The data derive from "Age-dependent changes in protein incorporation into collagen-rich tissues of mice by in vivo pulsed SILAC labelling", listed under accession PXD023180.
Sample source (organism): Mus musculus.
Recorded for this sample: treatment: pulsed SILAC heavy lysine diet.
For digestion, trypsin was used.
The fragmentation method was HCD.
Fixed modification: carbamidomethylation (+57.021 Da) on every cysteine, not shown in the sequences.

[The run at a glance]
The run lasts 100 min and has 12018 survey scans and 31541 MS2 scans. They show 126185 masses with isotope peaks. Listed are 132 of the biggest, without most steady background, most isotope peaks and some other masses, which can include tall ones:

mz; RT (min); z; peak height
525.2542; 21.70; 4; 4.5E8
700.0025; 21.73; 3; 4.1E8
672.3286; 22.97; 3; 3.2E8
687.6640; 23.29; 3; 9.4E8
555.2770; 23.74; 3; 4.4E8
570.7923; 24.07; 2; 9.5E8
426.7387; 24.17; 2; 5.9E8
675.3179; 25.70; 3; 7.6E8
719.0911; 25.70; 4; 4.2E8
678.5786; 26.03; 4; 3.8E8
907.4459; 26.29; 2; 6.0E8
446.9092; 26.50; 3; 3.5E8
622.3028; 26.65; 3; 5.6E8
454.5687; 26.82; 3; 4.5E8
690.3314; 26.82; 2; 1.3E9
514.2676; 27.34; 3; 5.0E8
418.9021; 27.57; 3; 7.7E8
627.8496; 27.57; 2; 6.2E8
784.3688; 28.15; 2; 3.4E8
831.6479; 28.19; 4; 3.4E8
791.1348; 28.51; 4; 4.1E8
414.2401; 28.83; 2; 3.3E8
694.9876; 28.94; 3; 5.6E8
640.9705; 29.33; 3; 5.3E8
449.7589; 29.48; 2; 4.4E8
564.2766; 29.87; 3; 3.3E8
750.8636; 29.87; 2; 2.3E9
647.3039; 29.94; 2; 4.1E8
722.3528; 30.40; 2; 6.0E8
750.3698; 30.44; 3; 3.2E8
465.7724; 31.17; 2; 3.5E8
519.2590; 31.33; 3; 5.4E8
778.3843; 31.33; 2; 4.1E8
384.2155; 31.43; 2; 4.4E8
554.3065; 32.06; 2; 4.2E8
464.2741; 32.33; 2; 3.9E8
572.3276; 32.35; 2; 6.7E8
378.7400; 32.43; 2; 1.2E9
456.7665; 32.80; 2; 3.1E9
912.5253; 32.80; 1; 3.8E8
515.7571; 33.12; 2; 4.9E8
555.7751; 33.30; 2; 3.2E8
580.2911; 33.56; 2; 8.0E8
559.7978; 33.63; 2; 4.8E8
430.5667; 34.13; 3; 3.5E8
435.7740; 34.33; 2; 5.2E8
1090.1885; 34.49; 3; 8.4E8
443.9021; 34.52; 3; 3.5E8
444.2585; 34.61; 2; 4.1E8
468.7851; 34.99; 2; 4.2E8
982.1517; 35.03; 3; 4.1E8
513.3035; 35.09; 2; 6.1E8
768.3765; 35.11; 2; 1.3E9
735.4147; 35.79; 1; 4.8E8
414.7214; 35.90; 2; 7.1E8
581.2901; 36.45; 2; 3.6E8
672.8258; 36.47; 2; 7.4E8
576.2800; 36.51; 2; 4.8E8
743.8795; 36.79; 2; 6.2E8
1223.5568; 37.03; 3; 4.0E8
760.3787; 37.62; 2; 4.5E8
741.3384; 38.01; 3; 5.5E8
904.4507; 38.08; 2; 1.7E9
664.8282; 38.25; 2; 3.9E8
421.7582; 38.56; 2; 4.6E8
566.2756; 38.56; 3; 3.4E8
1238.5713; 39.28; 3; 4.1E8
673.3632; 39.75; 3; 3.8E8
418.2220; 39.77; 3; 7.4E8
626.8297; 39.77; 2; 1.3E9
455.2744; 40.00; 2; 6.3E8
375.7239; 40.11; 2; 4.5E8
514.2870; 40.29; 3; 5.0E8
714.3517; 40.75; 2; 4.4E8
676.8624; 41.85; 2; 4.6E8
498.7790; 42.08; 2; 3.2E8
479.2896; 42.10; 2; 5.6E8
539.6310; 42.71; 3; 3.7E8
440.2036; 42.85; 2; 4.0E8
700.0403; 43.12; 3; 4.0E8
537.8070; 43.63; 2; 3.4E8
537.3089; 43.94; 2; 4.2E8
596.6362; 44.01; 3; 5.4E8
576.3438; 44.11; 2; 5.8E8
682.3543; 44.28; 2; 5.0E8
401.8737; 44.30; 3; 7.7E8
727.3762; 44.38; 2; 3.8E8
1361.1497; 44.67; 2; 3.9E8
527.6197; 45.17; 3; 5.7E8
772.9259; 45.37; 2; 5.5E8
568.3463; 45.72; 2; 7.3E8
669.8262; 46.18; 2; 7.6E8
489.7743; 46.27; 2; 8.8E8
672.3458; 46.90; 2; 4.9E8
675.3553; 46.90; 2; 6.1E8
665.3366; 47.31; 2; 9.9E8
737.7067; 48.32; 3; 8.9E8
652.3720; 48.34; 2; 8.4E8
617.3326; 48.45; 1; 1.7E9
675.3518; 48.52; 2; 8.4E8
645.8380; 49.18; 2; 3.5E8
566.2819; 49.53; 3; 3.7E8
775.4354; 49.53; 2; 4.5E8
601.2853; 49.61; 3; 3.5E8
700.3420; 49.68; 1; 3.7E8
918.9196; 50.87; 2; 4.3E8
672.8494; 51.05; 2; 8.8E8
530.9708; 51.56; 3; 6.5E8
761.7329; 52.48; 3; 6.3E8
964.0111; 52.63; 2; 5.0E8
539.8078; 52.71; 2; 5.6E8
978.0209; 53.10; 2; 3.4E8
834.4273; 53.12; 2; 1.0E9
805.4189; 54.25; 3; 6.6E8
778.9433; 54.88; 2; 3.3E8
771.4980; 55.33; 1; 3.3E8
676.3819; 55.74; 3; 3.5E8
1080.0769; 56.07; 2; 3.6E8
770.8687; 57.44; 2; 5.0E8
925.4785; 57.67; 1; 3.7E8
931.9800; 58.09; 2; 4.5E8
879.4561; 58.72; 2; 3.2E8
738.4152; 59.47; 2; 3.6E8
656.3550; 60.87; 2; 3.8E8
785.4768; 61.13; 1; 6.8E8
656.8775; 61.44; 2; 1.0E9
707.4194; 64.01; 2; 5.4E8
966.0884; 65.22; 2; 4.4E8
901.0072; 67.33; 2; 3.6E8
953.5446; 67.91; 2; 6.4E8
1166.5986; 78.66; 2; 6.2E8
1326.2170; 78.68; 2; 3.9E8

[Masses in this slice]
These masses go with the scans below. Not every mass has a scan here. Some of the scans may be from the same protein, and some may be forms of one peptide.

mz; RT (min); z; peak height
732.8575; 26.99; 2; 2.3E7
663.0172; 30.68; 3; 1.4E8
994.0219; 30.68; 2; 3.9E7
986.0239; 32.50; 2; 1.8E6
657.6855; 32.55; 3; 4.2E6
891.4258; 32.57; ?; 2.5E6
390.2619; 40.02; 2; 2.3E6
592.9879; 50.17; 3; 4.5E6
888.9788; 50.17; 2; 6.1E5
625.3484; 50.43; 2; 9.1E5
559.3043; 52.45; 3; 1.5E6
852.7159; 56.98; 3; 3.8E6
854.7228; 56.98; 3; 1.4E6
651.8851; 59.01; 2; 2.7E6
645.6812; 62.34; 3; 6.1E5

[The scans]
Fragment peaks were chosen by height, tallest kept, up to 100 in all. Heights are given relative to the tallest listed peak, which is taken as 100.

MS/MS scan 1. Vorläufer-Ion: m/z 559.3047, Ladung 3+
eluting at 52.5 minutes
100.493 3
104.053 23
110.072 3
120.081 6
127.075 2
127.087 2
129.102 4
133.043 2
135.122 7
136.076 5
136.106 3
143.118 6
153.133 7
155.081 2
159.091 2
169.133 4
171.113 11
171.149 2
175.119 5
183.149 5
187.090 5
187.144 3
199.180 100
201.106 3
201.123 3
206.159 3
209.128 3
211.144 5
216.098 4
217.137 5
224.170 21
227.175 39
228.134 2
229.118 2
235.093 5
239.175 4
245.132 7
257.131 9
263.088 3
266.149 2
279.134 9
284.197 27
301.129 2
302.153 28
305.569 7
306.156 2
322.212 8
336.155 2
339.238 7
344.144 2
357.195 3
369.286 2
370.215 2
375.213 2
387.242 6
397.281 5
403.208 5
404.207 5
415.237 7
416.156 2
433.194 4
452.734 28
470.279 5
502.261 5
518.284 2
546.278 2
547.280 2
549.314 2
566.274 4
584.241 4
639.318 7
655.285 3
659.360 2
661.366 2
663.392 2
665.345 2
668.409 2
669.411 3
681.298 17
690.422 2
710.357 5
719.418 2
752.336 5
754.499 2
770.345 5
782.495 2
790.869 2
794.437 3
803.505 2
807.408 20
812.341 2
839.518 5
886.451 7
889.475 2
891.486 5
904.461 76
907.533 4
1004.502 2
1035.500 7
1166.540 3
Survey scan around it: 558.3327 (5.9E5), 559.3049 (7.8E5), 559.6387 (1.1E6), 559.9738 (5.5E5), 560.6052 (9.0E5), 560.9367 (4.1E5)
Peptide: LILGLMMPPAHYDAK(+6), probability 0.99
From: Annexin A6 (Anxa6, P14824)
Annotated peaks:
104.053,immonium M
110.072,immonium H
135.122,y1-H2O
136.076,immonium Y
136.106,y1-NH3
143.118,internal LG-CO
153.133,y1
171.113,internal LG
199.180,a2
206.159,y2-H2O
217.137,internal LM-CO
224.170,y2
227.175,b2
235.093,internal MM-CO
245.132,internal LM
263.088,internal MM
266.149,internal PPA
284.197,internal ILG
301.129,internal HY
302.153,internal GLM
306.156,internal PAH
369.286,a4
397.281,b4
403.208,internal PPAH
404.207,y7^2
415.237,internal LGLM
416.156,internal HYD
433.194,internal GLMM
452.734,y8^2
502.261,y4
566.274,internal PPAHY
584.241,internal PAHYD
639.318,y5
655.285,internal PAHYDA
681.298,internal PPAHYD
710.357,y6
807.408,y7
886.451,y8-H2O
904.461,y8
1035.500,y9
1166.540,y10

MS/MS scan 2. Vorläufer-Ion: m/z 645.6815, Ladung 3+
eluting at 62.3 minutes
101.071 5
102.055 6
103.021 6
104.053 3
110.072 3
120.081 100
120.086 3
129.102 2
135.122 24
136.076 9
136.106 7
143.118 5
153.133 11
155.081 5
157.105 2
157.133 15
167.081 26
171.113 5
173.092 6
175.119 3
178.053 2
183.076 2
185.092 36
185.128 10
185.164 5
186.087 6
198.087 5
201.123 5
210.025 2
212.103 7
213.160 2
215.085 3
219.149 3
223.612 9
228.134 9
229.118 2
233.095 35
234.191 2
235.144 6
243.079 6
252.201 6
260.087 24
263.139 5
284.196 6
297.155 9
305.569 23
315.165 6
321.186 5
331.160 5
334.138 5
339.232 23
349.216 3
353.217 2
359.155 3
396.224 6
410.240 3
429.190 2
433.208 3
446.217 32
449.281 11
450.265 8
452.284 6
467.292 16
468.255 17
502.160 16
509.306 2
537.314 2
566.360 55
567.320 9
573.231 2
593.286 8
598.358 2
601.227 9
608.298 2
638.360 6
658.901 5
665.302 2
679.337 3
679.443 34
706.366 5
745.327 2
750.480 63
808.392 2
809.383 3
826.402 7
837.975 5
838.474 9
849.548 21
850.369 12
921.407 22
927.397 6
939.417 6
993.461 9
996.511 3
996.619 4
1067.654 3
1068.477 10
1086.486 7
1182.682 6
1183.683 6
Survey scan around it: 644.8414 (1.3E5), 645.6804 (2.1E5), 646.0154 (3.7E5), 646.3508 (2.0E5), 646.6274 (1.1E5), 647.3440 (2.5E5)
Peptide: EMSGDVK(+6)DAFVAIVQSVK(+6), probability 0.99
From: Annexin A6 (Anxa6, P14824)
Annotated peaks:
101.071,immonium Q
102.055,a1
104.053,immonium M
120.081,immonium F
135.122,y1-H2O
136.106,y1-NH3
143.118,internal VA-CO
153.133,y1
157.133,internal AI-CO
171.113,internal VA
185.128,internal AI
185.164,internal IV-CO
213.160,internal IV
228.134,internal VQ
233.095,a2
234.191,y2-H2O
243.079,b2-H2O
252.201,y2
260.087,internal SGD
284.196,internal VAI
297.155,internal VQS-H2O
315.165,internal VQS
321.186,internal K(+6)DA
334.138,internal DAF
339.232,y3
349.216,internal DVK(+6)
359.155,internal SGDV
433.208,internal DAFV
449.281,y4-H2O
450.265,y4-NH3
467.292,y4
468.255,internal K(+6)DAF
502.160,b5-H2O
566.360,y5
593.286,b11^2
601.227,b6-H2O
658.901,y12^2
679.443,y6
750.480,y7
837.975,y16^2
838.474,y16^2 isotope
849.548,y8
850.369,b8-H2O
921.407,b9-H2O
939.417,b9
996.619,y9
1067.654,y10
1068.477,b10-H2O
1086.486,b10
1182.682,y11
1183.683,y11 isotope

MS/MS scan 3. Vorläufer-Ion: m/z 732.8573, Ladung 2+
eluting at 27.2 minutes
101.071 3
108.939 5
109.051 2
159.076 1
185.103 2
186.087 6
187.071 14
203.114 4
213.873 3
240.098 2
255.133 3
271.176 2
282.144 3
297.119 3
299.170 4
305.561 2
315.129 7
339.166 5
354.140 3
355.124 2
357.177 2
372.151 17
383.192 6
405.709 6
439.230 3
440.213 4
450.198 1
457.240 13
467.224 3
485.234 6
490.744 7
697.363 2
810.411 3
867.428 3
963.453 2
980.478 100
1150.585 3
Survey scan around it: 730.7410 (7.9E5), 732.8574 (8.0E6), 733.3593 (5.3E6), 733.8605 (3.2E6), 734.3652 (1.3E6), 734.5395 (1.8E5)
Peptide: GEQGIP(ox)GP(ox)P(ox)GPTGPR, probability 0.55 or GEQGIP(ox)GPP(ox)GP(ox)TGPR, probability 0.10 or GEQGIP(ox)GPP(ox)GPTGP(ox)R, probability 0.05
Too few site-determining ions to place the modification firmly.
From: Collagen alpha-1(X) chain (Col10a1, Q05306), if the peptide is right
Annotated peaks, assuming the first:
101.071,immonium Q
159.076,a2
186.087,internal QG
187.071,b2
297.119,b3-H2O
299.170,internal QGI
315.129,b3
354.140,b4-H2O
355.124,b4-NH3
372.151,b4
405.709,y8^2
457.240,a5
467.224,b5-H2O
485.234,b5
490.744,y10^2
697.363,y7
810.411,y8
867.428,y9
963.453,y10-NH3
980.478,y10
1150.585,y12

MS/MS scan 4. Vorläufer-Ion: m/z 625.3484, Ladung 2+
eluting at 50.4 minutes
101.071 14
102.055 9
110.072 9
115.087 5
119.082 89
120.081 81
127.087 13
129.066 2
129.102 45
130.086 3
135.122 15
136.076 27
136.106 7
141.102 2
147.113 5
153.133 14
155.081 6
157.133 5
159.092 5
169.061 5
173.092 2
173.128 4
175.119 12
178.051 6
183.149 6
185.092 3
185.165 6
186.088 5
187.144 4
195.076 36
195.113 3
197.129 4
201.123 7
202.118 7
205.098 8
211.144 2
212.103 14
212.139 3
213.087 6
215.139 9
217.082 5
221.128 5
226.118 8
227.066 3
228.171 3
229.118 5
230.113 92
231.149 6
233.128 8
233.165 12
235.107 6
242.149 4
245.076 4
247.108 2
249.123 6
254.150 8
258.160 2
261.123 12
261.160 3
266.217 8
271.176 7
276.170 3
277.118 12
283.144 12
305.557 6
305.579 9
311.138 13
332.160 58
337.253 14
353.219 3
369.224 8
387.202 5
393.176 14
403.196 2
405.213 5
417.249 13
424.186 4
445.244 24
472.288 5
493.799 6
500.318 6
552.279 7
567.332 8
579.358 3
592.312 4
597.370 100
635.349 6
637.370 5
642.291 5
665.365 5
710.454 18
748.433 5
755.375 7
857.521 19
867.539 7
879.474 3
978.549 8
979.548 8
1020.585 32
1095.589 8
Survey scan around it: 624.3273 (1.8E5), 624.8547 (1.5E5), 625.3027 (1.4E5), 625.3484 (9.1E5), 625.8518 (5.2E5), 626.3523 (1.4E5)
Peptide: TQYFIPYAIK(+6), probability 0.99
From: Collagen alpha-1(X) chain (Col10a1, Q05306)
Annotated peaks:
101.071,immonium Q
120.081,immonium F
135.122,y1-H2O
136.076,immonium Y
136.106,y1-NH3
153.133,y1
202.118,a2
212.103,b2-H2O
213.087,b2-NH3
230.113,b2
266.217,y2
332.160,internal PYA
337.253,y3
393.176,b3
445.244,internal IPYA
500.318,y4
552.279,internal QYFI
597.370,y5
710.454,y6
857.521,y7
1020.585,y8

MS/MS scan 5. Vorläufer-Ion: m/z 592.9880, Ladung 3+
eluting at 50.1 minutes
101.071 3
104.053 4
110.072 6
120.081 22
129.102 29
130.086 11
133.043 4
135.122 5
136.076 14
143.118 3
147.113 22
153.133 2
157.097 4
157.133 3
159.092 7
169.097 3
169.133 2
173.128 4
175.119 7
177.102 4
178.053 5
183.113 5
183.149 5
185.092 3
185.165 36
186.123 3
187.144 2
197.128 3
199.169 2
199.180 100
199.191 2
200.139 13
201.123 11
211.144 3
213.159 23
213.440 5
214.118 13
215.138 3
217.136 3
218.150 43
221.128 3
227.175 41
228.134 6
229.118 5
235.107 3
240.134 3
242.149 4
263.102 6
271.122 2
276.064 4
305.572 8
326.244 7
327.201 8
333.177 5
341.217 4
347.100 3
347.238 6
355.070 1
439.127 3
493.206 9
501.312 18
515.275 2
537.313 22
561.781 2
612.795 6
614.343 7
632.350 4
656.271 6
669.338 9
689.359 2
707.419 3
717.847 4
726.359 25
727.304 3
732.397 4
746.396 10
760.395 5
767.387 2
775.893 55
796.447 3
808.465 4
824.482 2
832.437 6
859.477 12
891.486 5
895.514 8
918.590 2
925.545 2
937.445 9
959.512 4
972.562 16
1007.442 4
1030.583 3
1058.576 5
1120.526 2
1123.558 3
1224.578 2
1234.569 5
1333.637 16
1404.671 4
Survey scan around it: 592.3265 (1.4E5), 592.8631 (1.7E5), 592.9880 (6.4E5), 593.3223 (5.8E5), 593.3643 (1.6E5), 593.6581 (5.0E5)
Peptide: LIVNLMRPLAYCDAK, probability 0.99
From: Annexin A6 (Anxa6, P14824)
Annotated peaks:
104.053,immonium M
129.102,y1-H2O
130.086,y1-NH3
133.043,immonium C(cam)
136.076,immonium Y
147.113,y1
183.149,internal PL-CO
185.165,internal IV-CO
186.123,internal VN-CO
199.180,a2
200.139,y2-H2O
201.123,y2-NH3
211.144,internal PL
213.159,internal IV
214.118,internal VN
218.150,y2
227.175,b2
228.134,internal NL
235.107,internal AY
276.064,internal CD
326.244,b3
327.201,internal IVN
333.177,y3
347.100,internal CDA
439.127,internal YCD
493.206,y4
515.275,internal NLMR
612.795,y10^2
656.271,y5
669.338,y11^2
717.847,y12-NH3^2
726.359,y12^2
727.304,y6
767.387,y13-NH3^2
775.893,y13^2
832.437,y14^2
937.445,y8
1224.578,y10

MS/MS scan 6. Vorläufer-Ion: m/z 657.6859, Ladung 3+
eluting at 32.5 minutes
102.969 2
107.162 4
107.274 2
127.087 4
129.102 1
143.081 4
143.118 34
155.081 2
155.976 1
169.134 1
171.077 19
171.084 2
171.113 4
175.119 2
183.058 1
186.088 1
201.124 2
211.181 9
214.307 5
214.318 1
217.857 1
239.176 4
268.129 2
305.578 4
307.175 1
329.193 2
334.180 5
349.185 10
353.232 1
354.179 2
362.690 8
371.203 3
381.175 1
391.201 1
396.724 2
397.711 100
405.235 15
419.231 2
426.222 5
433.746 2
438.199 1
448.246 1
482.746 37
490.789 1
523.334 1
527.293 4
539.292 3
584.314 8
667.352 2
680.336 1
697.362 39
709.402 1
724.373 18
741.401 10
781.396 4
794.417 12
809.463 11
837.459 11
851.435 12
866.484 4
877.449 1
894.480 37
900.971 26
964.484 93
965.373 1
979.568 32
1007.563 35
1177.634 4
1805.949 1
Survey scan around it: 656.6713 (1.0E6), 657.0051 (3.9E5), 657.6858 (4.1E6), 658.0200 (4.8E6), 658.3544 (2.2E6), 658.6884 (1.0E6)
Peptide: GIPVRGEQGIP(ox)GPP(ox)GPTGPR, probability 0.90
From: Collagen alpha-1(X) chain (Col10a1, Q05306)
Annotated peaks:
127.087,internal GP-CO
143.081,internal P(ox)G-CO
143.118,a2
155.081,internal GP
171.077,internal P(ox)G
171.113,b2
175.119,y1
186.088,internal QG
268.129,internal P(ox)GP
329.193,y3
349.185,y7^2
353.232,internal PVR
381.175,internal P(ox)GPP(ox)
397.711,y8^2
419.231,b8^2
426.222,y9^2
438.199,internal P(ox)GPP(ox)G
482.746,y10^2
523.334,b5
527.293,y5
539.292,y11^2
584.314,y6
667.352,internal PVRGEQ
680.336,y7-NH3
697.362,y7
709.402,b7
794.417,y8
809.463,a8
837.459,b8
851.435,y9
866.484,a9
877.449,b9-NH3
894.480,b9
900.971,y18^2
964.484,y10
979.568,a10
1007.563,b10
1177.634,b12

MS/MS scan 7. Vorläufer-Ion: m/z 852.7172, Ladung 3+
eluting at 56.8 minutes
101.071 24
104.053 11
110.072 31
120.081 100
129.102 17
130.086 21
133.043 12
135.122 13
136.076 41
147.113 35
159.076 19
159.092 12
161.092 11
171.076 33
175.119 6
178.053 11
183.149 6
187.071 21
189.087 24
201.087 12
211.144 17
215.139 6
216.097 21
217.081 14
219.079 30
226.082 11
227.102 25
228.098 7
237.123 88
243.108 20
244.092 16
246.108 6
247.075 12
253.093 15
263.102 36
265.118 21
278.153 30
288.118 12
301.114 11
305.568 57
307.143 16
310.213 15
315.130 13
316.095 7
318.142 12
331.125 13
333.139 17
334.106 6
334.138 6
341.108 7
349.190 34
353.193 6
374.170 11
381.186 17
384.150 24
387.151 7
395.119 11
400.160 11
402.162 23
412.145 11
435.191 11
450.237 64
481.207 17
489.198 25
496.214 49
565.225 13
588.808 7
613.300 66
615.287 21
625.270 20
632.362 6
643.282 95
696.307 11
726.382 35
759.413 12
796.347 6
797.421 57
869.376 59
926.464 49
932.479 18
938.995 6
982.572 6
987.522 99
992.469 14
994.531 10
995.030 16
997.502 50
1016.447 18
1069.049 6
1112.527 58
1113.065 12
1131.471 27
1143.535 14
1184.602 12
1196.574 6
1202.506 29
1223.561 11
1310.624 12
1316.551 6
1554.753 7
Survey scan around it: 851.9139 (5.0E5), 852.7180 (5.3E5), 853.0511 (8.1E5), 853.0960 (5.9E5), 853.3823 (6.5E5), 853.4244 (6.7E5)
Peptide: GSVHDFPEFDANQDAEALYTAMK, probability 0.99
From: Annexin A6 (Anxa6, P14824)
Annotated peaks:
101.071,immonium Q
104.053,immonium M
110.072,immonium H
120.081,immonium F
129.102,y1-H2O
130.086,y1-NH3
136.076,immonium Y
147.113,y1
159.076,internal DA-CO
187.071,internal DA
201.087,internal AE
216.097,internal QD-CO
227.102,internal PE
237.123,internal YT-CO
243.108,internal NQ
244.092,internal QD
253.093,internal HD
263.102,internal DF
265.118,internal YT
278.153,y2
301.114,internal DAN
315.130,internal QDA
334.138,internal FDA
349.190,y3
353.193,a4
374.170,internal FPE
381.186,b4
387.151,internal DAEA
400.160,internal HDF
435.191,b8^2
450.237,y4
489.198,internal DFPE
496.214,b5
613.300,y5
615.287,a6
625.270,b6-H2O
643.282,b6
726.382,y6
797.421,y7
869.376,b8
926.464,y8
997.502,y9
1016.447,b9
1112.527,y10
1131.471,b10
1202.506,b11
1223.561,y11-NH3
1316.551,b12

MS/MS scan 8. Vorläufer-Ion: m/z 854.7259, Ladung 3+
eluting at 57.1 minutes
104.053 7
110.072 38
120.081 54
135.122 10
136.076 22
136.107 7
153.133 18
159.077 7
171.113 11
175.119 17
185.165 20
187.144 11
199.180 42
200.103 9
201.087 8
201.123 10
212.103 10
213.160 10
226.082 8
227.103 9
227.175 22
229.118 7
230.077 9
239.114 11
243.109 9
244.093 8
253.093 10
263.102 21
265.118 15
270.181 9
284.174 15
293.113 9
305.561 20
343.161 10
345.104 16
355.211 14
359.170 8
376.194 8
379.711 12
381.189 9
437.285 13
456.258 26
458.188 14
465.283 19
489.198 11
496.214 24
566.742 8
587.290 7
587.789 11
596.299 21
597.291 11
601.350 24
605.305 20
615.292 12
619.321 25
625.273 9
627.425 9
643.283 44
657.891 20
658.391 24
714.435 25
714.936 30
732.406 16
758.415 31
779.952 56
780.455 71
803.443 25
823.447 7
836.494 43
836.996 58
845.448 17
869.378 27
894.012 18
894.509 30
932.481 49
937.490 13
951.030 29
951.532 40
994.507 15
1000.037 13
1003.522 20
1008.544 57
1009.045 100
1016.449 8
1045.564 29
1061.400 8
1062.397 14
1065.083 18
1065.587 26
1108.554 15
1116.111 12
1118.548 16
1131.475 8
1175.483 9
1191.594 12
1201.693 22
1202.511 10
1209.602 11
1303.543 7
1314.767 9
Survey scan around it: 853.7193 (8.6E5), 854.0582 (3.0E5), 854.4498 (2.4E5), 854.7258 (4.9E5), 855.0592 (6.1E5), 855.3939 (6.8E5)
Compared with scan 7, the neutral mass is about 6.03 Da heavier. Shared peaks include scan 7's b4, b5, b6, b8, b9, b10 and b11. Moved by the same mass: that scan's y1 to 153.133, y2 to 284.174, y3 to 355.211, y4 to 456.258, y5 to 619.321.
Peptide: GSVHDFPEFDANQDAEALYTAMK(+6), probability 0.99
From: Annexin A6 (Anxa6, P14824)
Annotated peaks:
104.053,immonium M
110.072,immonium H
120.081,immonium F
135.122,y1-H2O
136.076,immonium Y
136.107,y1-NH3
153.133,y1
284.174,y2
355.211,y3
381.189,b4
456.258,y4
489.198,internal DFPE
496.214,b5
615.292,y11-NH3^2
619.321,y5
625.273,b6-H2O
643.283,b6
732.406,y6
803.443,y7
869.378,b8
932.481,y8
1003.522,y9
1016.449,b9
1118.548,y10
1131.475,b10
1202.511,b11

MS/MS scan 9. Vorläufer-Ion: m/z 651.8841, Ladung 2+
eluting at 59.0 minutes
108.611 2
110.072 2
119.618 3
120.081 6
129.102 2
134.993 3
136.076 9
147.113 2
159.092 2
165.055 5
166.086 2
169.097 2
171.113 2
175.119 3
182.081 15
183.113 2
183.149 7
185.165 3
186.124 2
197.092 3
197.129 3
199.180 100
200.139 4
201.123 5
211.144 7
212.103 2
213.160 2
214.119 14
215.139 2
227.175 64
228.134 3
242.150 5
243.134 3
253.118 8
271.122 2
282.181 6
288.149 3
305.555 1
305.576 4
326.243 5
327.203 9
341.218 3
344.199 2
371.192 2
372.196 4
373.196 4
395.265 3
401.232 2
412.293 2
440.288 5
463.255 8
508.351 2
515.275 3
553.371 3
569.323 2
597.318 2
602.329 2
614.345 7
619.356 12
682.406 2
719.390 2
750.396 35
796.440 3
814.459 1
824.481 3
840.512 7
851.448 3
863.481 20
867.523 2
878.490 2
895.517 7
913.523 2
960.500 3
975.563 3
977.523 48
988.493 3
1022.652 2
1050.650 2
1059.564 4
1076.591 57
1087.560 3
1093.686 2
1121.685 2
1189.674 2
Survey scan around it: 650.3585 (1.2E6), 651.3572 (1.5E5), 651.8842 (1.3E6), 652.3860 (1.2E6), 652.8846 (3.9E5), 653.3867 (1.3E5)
Against scan 5, this peptide measures about 474.19 Da lighter. Recurring here: that scan's b2 and b3. Shifted by that mass: scan 5's y5 to 182.081 (y1 here), y6 to 253.118 (y2 here), y8 to 463.255 (y4 here), y10 to 750.396 (y6 here).
Peptide: LIVNLMRPLAY, probability 0.99
From: Annexin A6 (Anxa6, P14824)
Annotated peaks:
136.076,immonium Y
182.081,y1
183.149,internal PL-CO
185.165,internal IV-CO
186.124,internal VN-CO
199.180,a2
200.139,internal NL-CO
211.144,internal PL
213.160,internal IV
214.119,internal VN
227.175,b2
228.134,internal NL
253.118,y2
282.181,internal PLA
288.149,internal MR
326.243,b3
327.203,internal IVN
401.232,internal LMR
412.293,a4
440.288,b4
463.255,y4
515.275,internal NLMR
553.371,b5
602.329,y5-NH3
619.356,y5
750.396,y6
840.512,b7
863.481,y7
960.500,y8-NH3
977.523,y8
1022.652,a9
1050.650,b9
1059.564,y9-NH3
1076.591,y9
1093.686,a10
1121.685,b10
1189.674,y10

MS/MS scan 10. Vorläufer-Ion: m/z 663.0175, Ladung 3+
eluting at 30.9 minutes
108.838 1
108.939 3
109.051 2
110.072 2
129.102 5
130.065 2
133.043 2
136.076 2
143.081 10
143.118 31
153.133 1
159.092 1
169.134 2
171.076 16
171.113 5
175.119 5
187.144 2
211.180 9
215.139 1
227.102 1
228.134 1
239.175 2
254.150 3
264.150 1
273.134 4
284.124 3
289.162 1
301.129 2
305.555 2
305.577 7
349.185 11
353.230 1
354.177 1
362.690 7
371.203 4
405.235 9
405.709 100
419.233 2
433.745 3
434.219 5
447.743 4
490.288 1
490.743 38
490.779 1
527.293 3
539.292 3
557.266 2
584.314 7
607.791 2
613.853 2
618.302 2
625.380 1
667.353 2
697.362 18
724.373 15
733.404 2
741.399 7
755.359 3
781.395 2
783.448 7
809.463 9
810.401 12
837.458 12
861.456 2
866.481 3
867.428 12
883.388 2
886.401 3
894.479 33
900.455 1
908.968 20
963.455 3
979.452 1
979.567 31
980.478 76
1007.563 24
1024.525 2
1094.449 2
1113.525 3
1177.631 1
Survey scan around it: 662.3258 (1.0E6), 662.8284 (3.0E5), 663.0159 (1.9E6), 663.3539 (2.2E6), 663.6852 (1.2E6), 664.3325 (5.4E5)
Relative to scan 6, this peptide measures about 15.99 Da heavier. The peaks in common include that scan's b9, b10, b12, y1, y5, y6, y7 and y7^2. Moved by the same mass, divided by the ion's charge: that scan's y8^2 to 405.709, y9 to 867.428, y9^2 to 434.219, y10 to 980.478, y10^2 to 490.743.
Peptide: GIPVRGEQGIP(ox)GP(ox)P(ox)GPTGPR, probability 0.90
From: Collagen alpha-1(X) chain (Col10a1, Q05306)
Annotated peaks:
143.081,internal P(ox)G-CO
143.118,a2
171.076,internal P(ox)G
171.113,b2
175.119,y1
227.102,internal P(ox)P(ox)
264.150,y5^2
284.124,internal P(ox)GP(ox)
349.185,y7^2
353.230,internal PVR
405.709,y8^2
419.233,b8^2
434.219,y9^2
447.743,b9^2
490.743,y10^2
527.293,y5
539.292,internal PVRGE
584.314,y6
667.353,internal PVRGEQ
697.362,y7
809.463,a8
837.458,b8
866.481,a9
867.428,y9
894.479,b9
900.455,y18-NH3^2
908.968,y18^2
963.455,y10-NH3
979.567,a10
980.478,y10
1007.563,b10
1177.631,b12

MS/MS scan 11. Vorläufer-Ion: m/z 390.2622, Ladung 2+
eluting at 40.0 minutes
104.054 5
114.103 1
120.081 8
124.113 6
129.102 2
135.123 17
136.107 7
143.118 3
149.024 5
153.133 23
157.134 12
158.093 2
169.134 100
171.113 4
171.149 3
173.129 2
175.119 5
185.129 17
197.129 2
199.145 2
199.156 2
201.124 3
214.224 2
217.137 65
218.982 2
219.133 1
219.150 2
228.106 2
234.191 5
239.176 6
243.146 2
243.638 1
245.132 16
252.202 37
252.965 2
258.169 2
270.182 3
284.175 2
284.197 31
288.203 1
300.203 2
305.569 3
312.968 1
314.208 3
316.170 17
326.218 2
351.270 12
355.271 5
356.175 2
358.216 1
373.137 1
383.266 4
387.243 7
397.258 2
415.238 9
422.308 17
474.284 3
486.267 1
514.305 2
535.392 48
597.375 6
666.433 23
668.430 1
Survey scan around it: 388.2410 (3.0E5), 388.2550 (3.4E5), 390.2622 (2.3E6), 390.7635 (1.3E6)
Peptide: LMLAVVK(+6), probability 0.99
From: Annexin A6 (Anxa6, P14824)
Annotated peaks:
104.054,immonium M
135.123,y1-H2O
136.107,y1-NH3
143.118,internal AV-CO
153.133,y1
157.134,internal LA-CO
171.113,internal AV
171.149,internal VV-CO
185.129,internal LA
199.145,internal VV
217.137,a2
234.191,y2-H2O
245.132,b2
252.202,y2
270.182,internal AVV
284.197,internal LAV
316.170,internal MLA
351.270,y3
358.216,b3
383.266,internal LAVV
415.238,internal MLAV
422.308,y4
535.392,y5
666.433,y6

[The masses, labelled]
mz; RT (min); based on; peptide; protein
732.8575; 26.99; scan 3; GEQGIP(ox)GP(ox)P(ox)GPTGPR (uncertain); Col10a1, if the peptide is right
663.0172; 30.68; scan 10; GIPVRGEQGIP(ox)GP(ox)P(ox)GPTGPR; Col10a1
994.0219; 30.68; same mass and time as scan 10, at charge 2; GIPVRGEQGIP(ox)GP(ox)P(ox)GPTGPR; Col10a1
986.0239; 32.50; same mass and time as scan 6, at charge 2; GIPVRGEQGIP(ox)GPP(ox)GPTGPR; Col10a1
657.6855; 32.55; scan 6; GIPVRGEQGIP(ox)GPP(ox)GPTGPR; Col10a1
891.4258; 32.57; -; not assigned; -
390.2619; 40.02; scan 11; LMLAVVK(+6); Anxa6
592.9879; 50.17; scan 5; LIVNLMRPLAYCDAK; Anxa6
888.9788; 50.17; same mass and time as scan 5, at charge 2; LIVNLMRPLAYCDAK; Anxa6
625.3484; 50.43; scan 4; TQYFIPYAIK(+6); Col10a1
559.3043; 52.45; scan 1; LILGLMMPPAHYDAK(+6); Anxa6
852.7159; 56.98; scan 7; GSVHDFPEFDANQDAEALYTAMK; Anxa6
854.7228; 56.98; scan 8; GSVHDFPEFDANQDAEALYTAMK(+6); Anxa6
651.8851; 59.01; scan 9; LIVNLMRPLAY; Anxa6
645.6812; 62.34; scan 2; EMSGDVK(+6)DAFVAIVQSVK(+6); Anxa6

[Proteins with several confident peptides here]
- Scans 1, 2, 5, 7, 8, 9 and 11: 6 peptides of Annexin A6 (Anxa6, P14824). These scans cover residues 12-34, 85-99, 241-247, 428-442 and 581-598 of its 673 residues.
- Scans 4, 6 and 10: 2 peptides of Collagen alpha-1(X) chain (Col10a1, Q05306). These scans cover residues 40-49 and 52-71 of its 680 residues. Scan 3 may belong here too.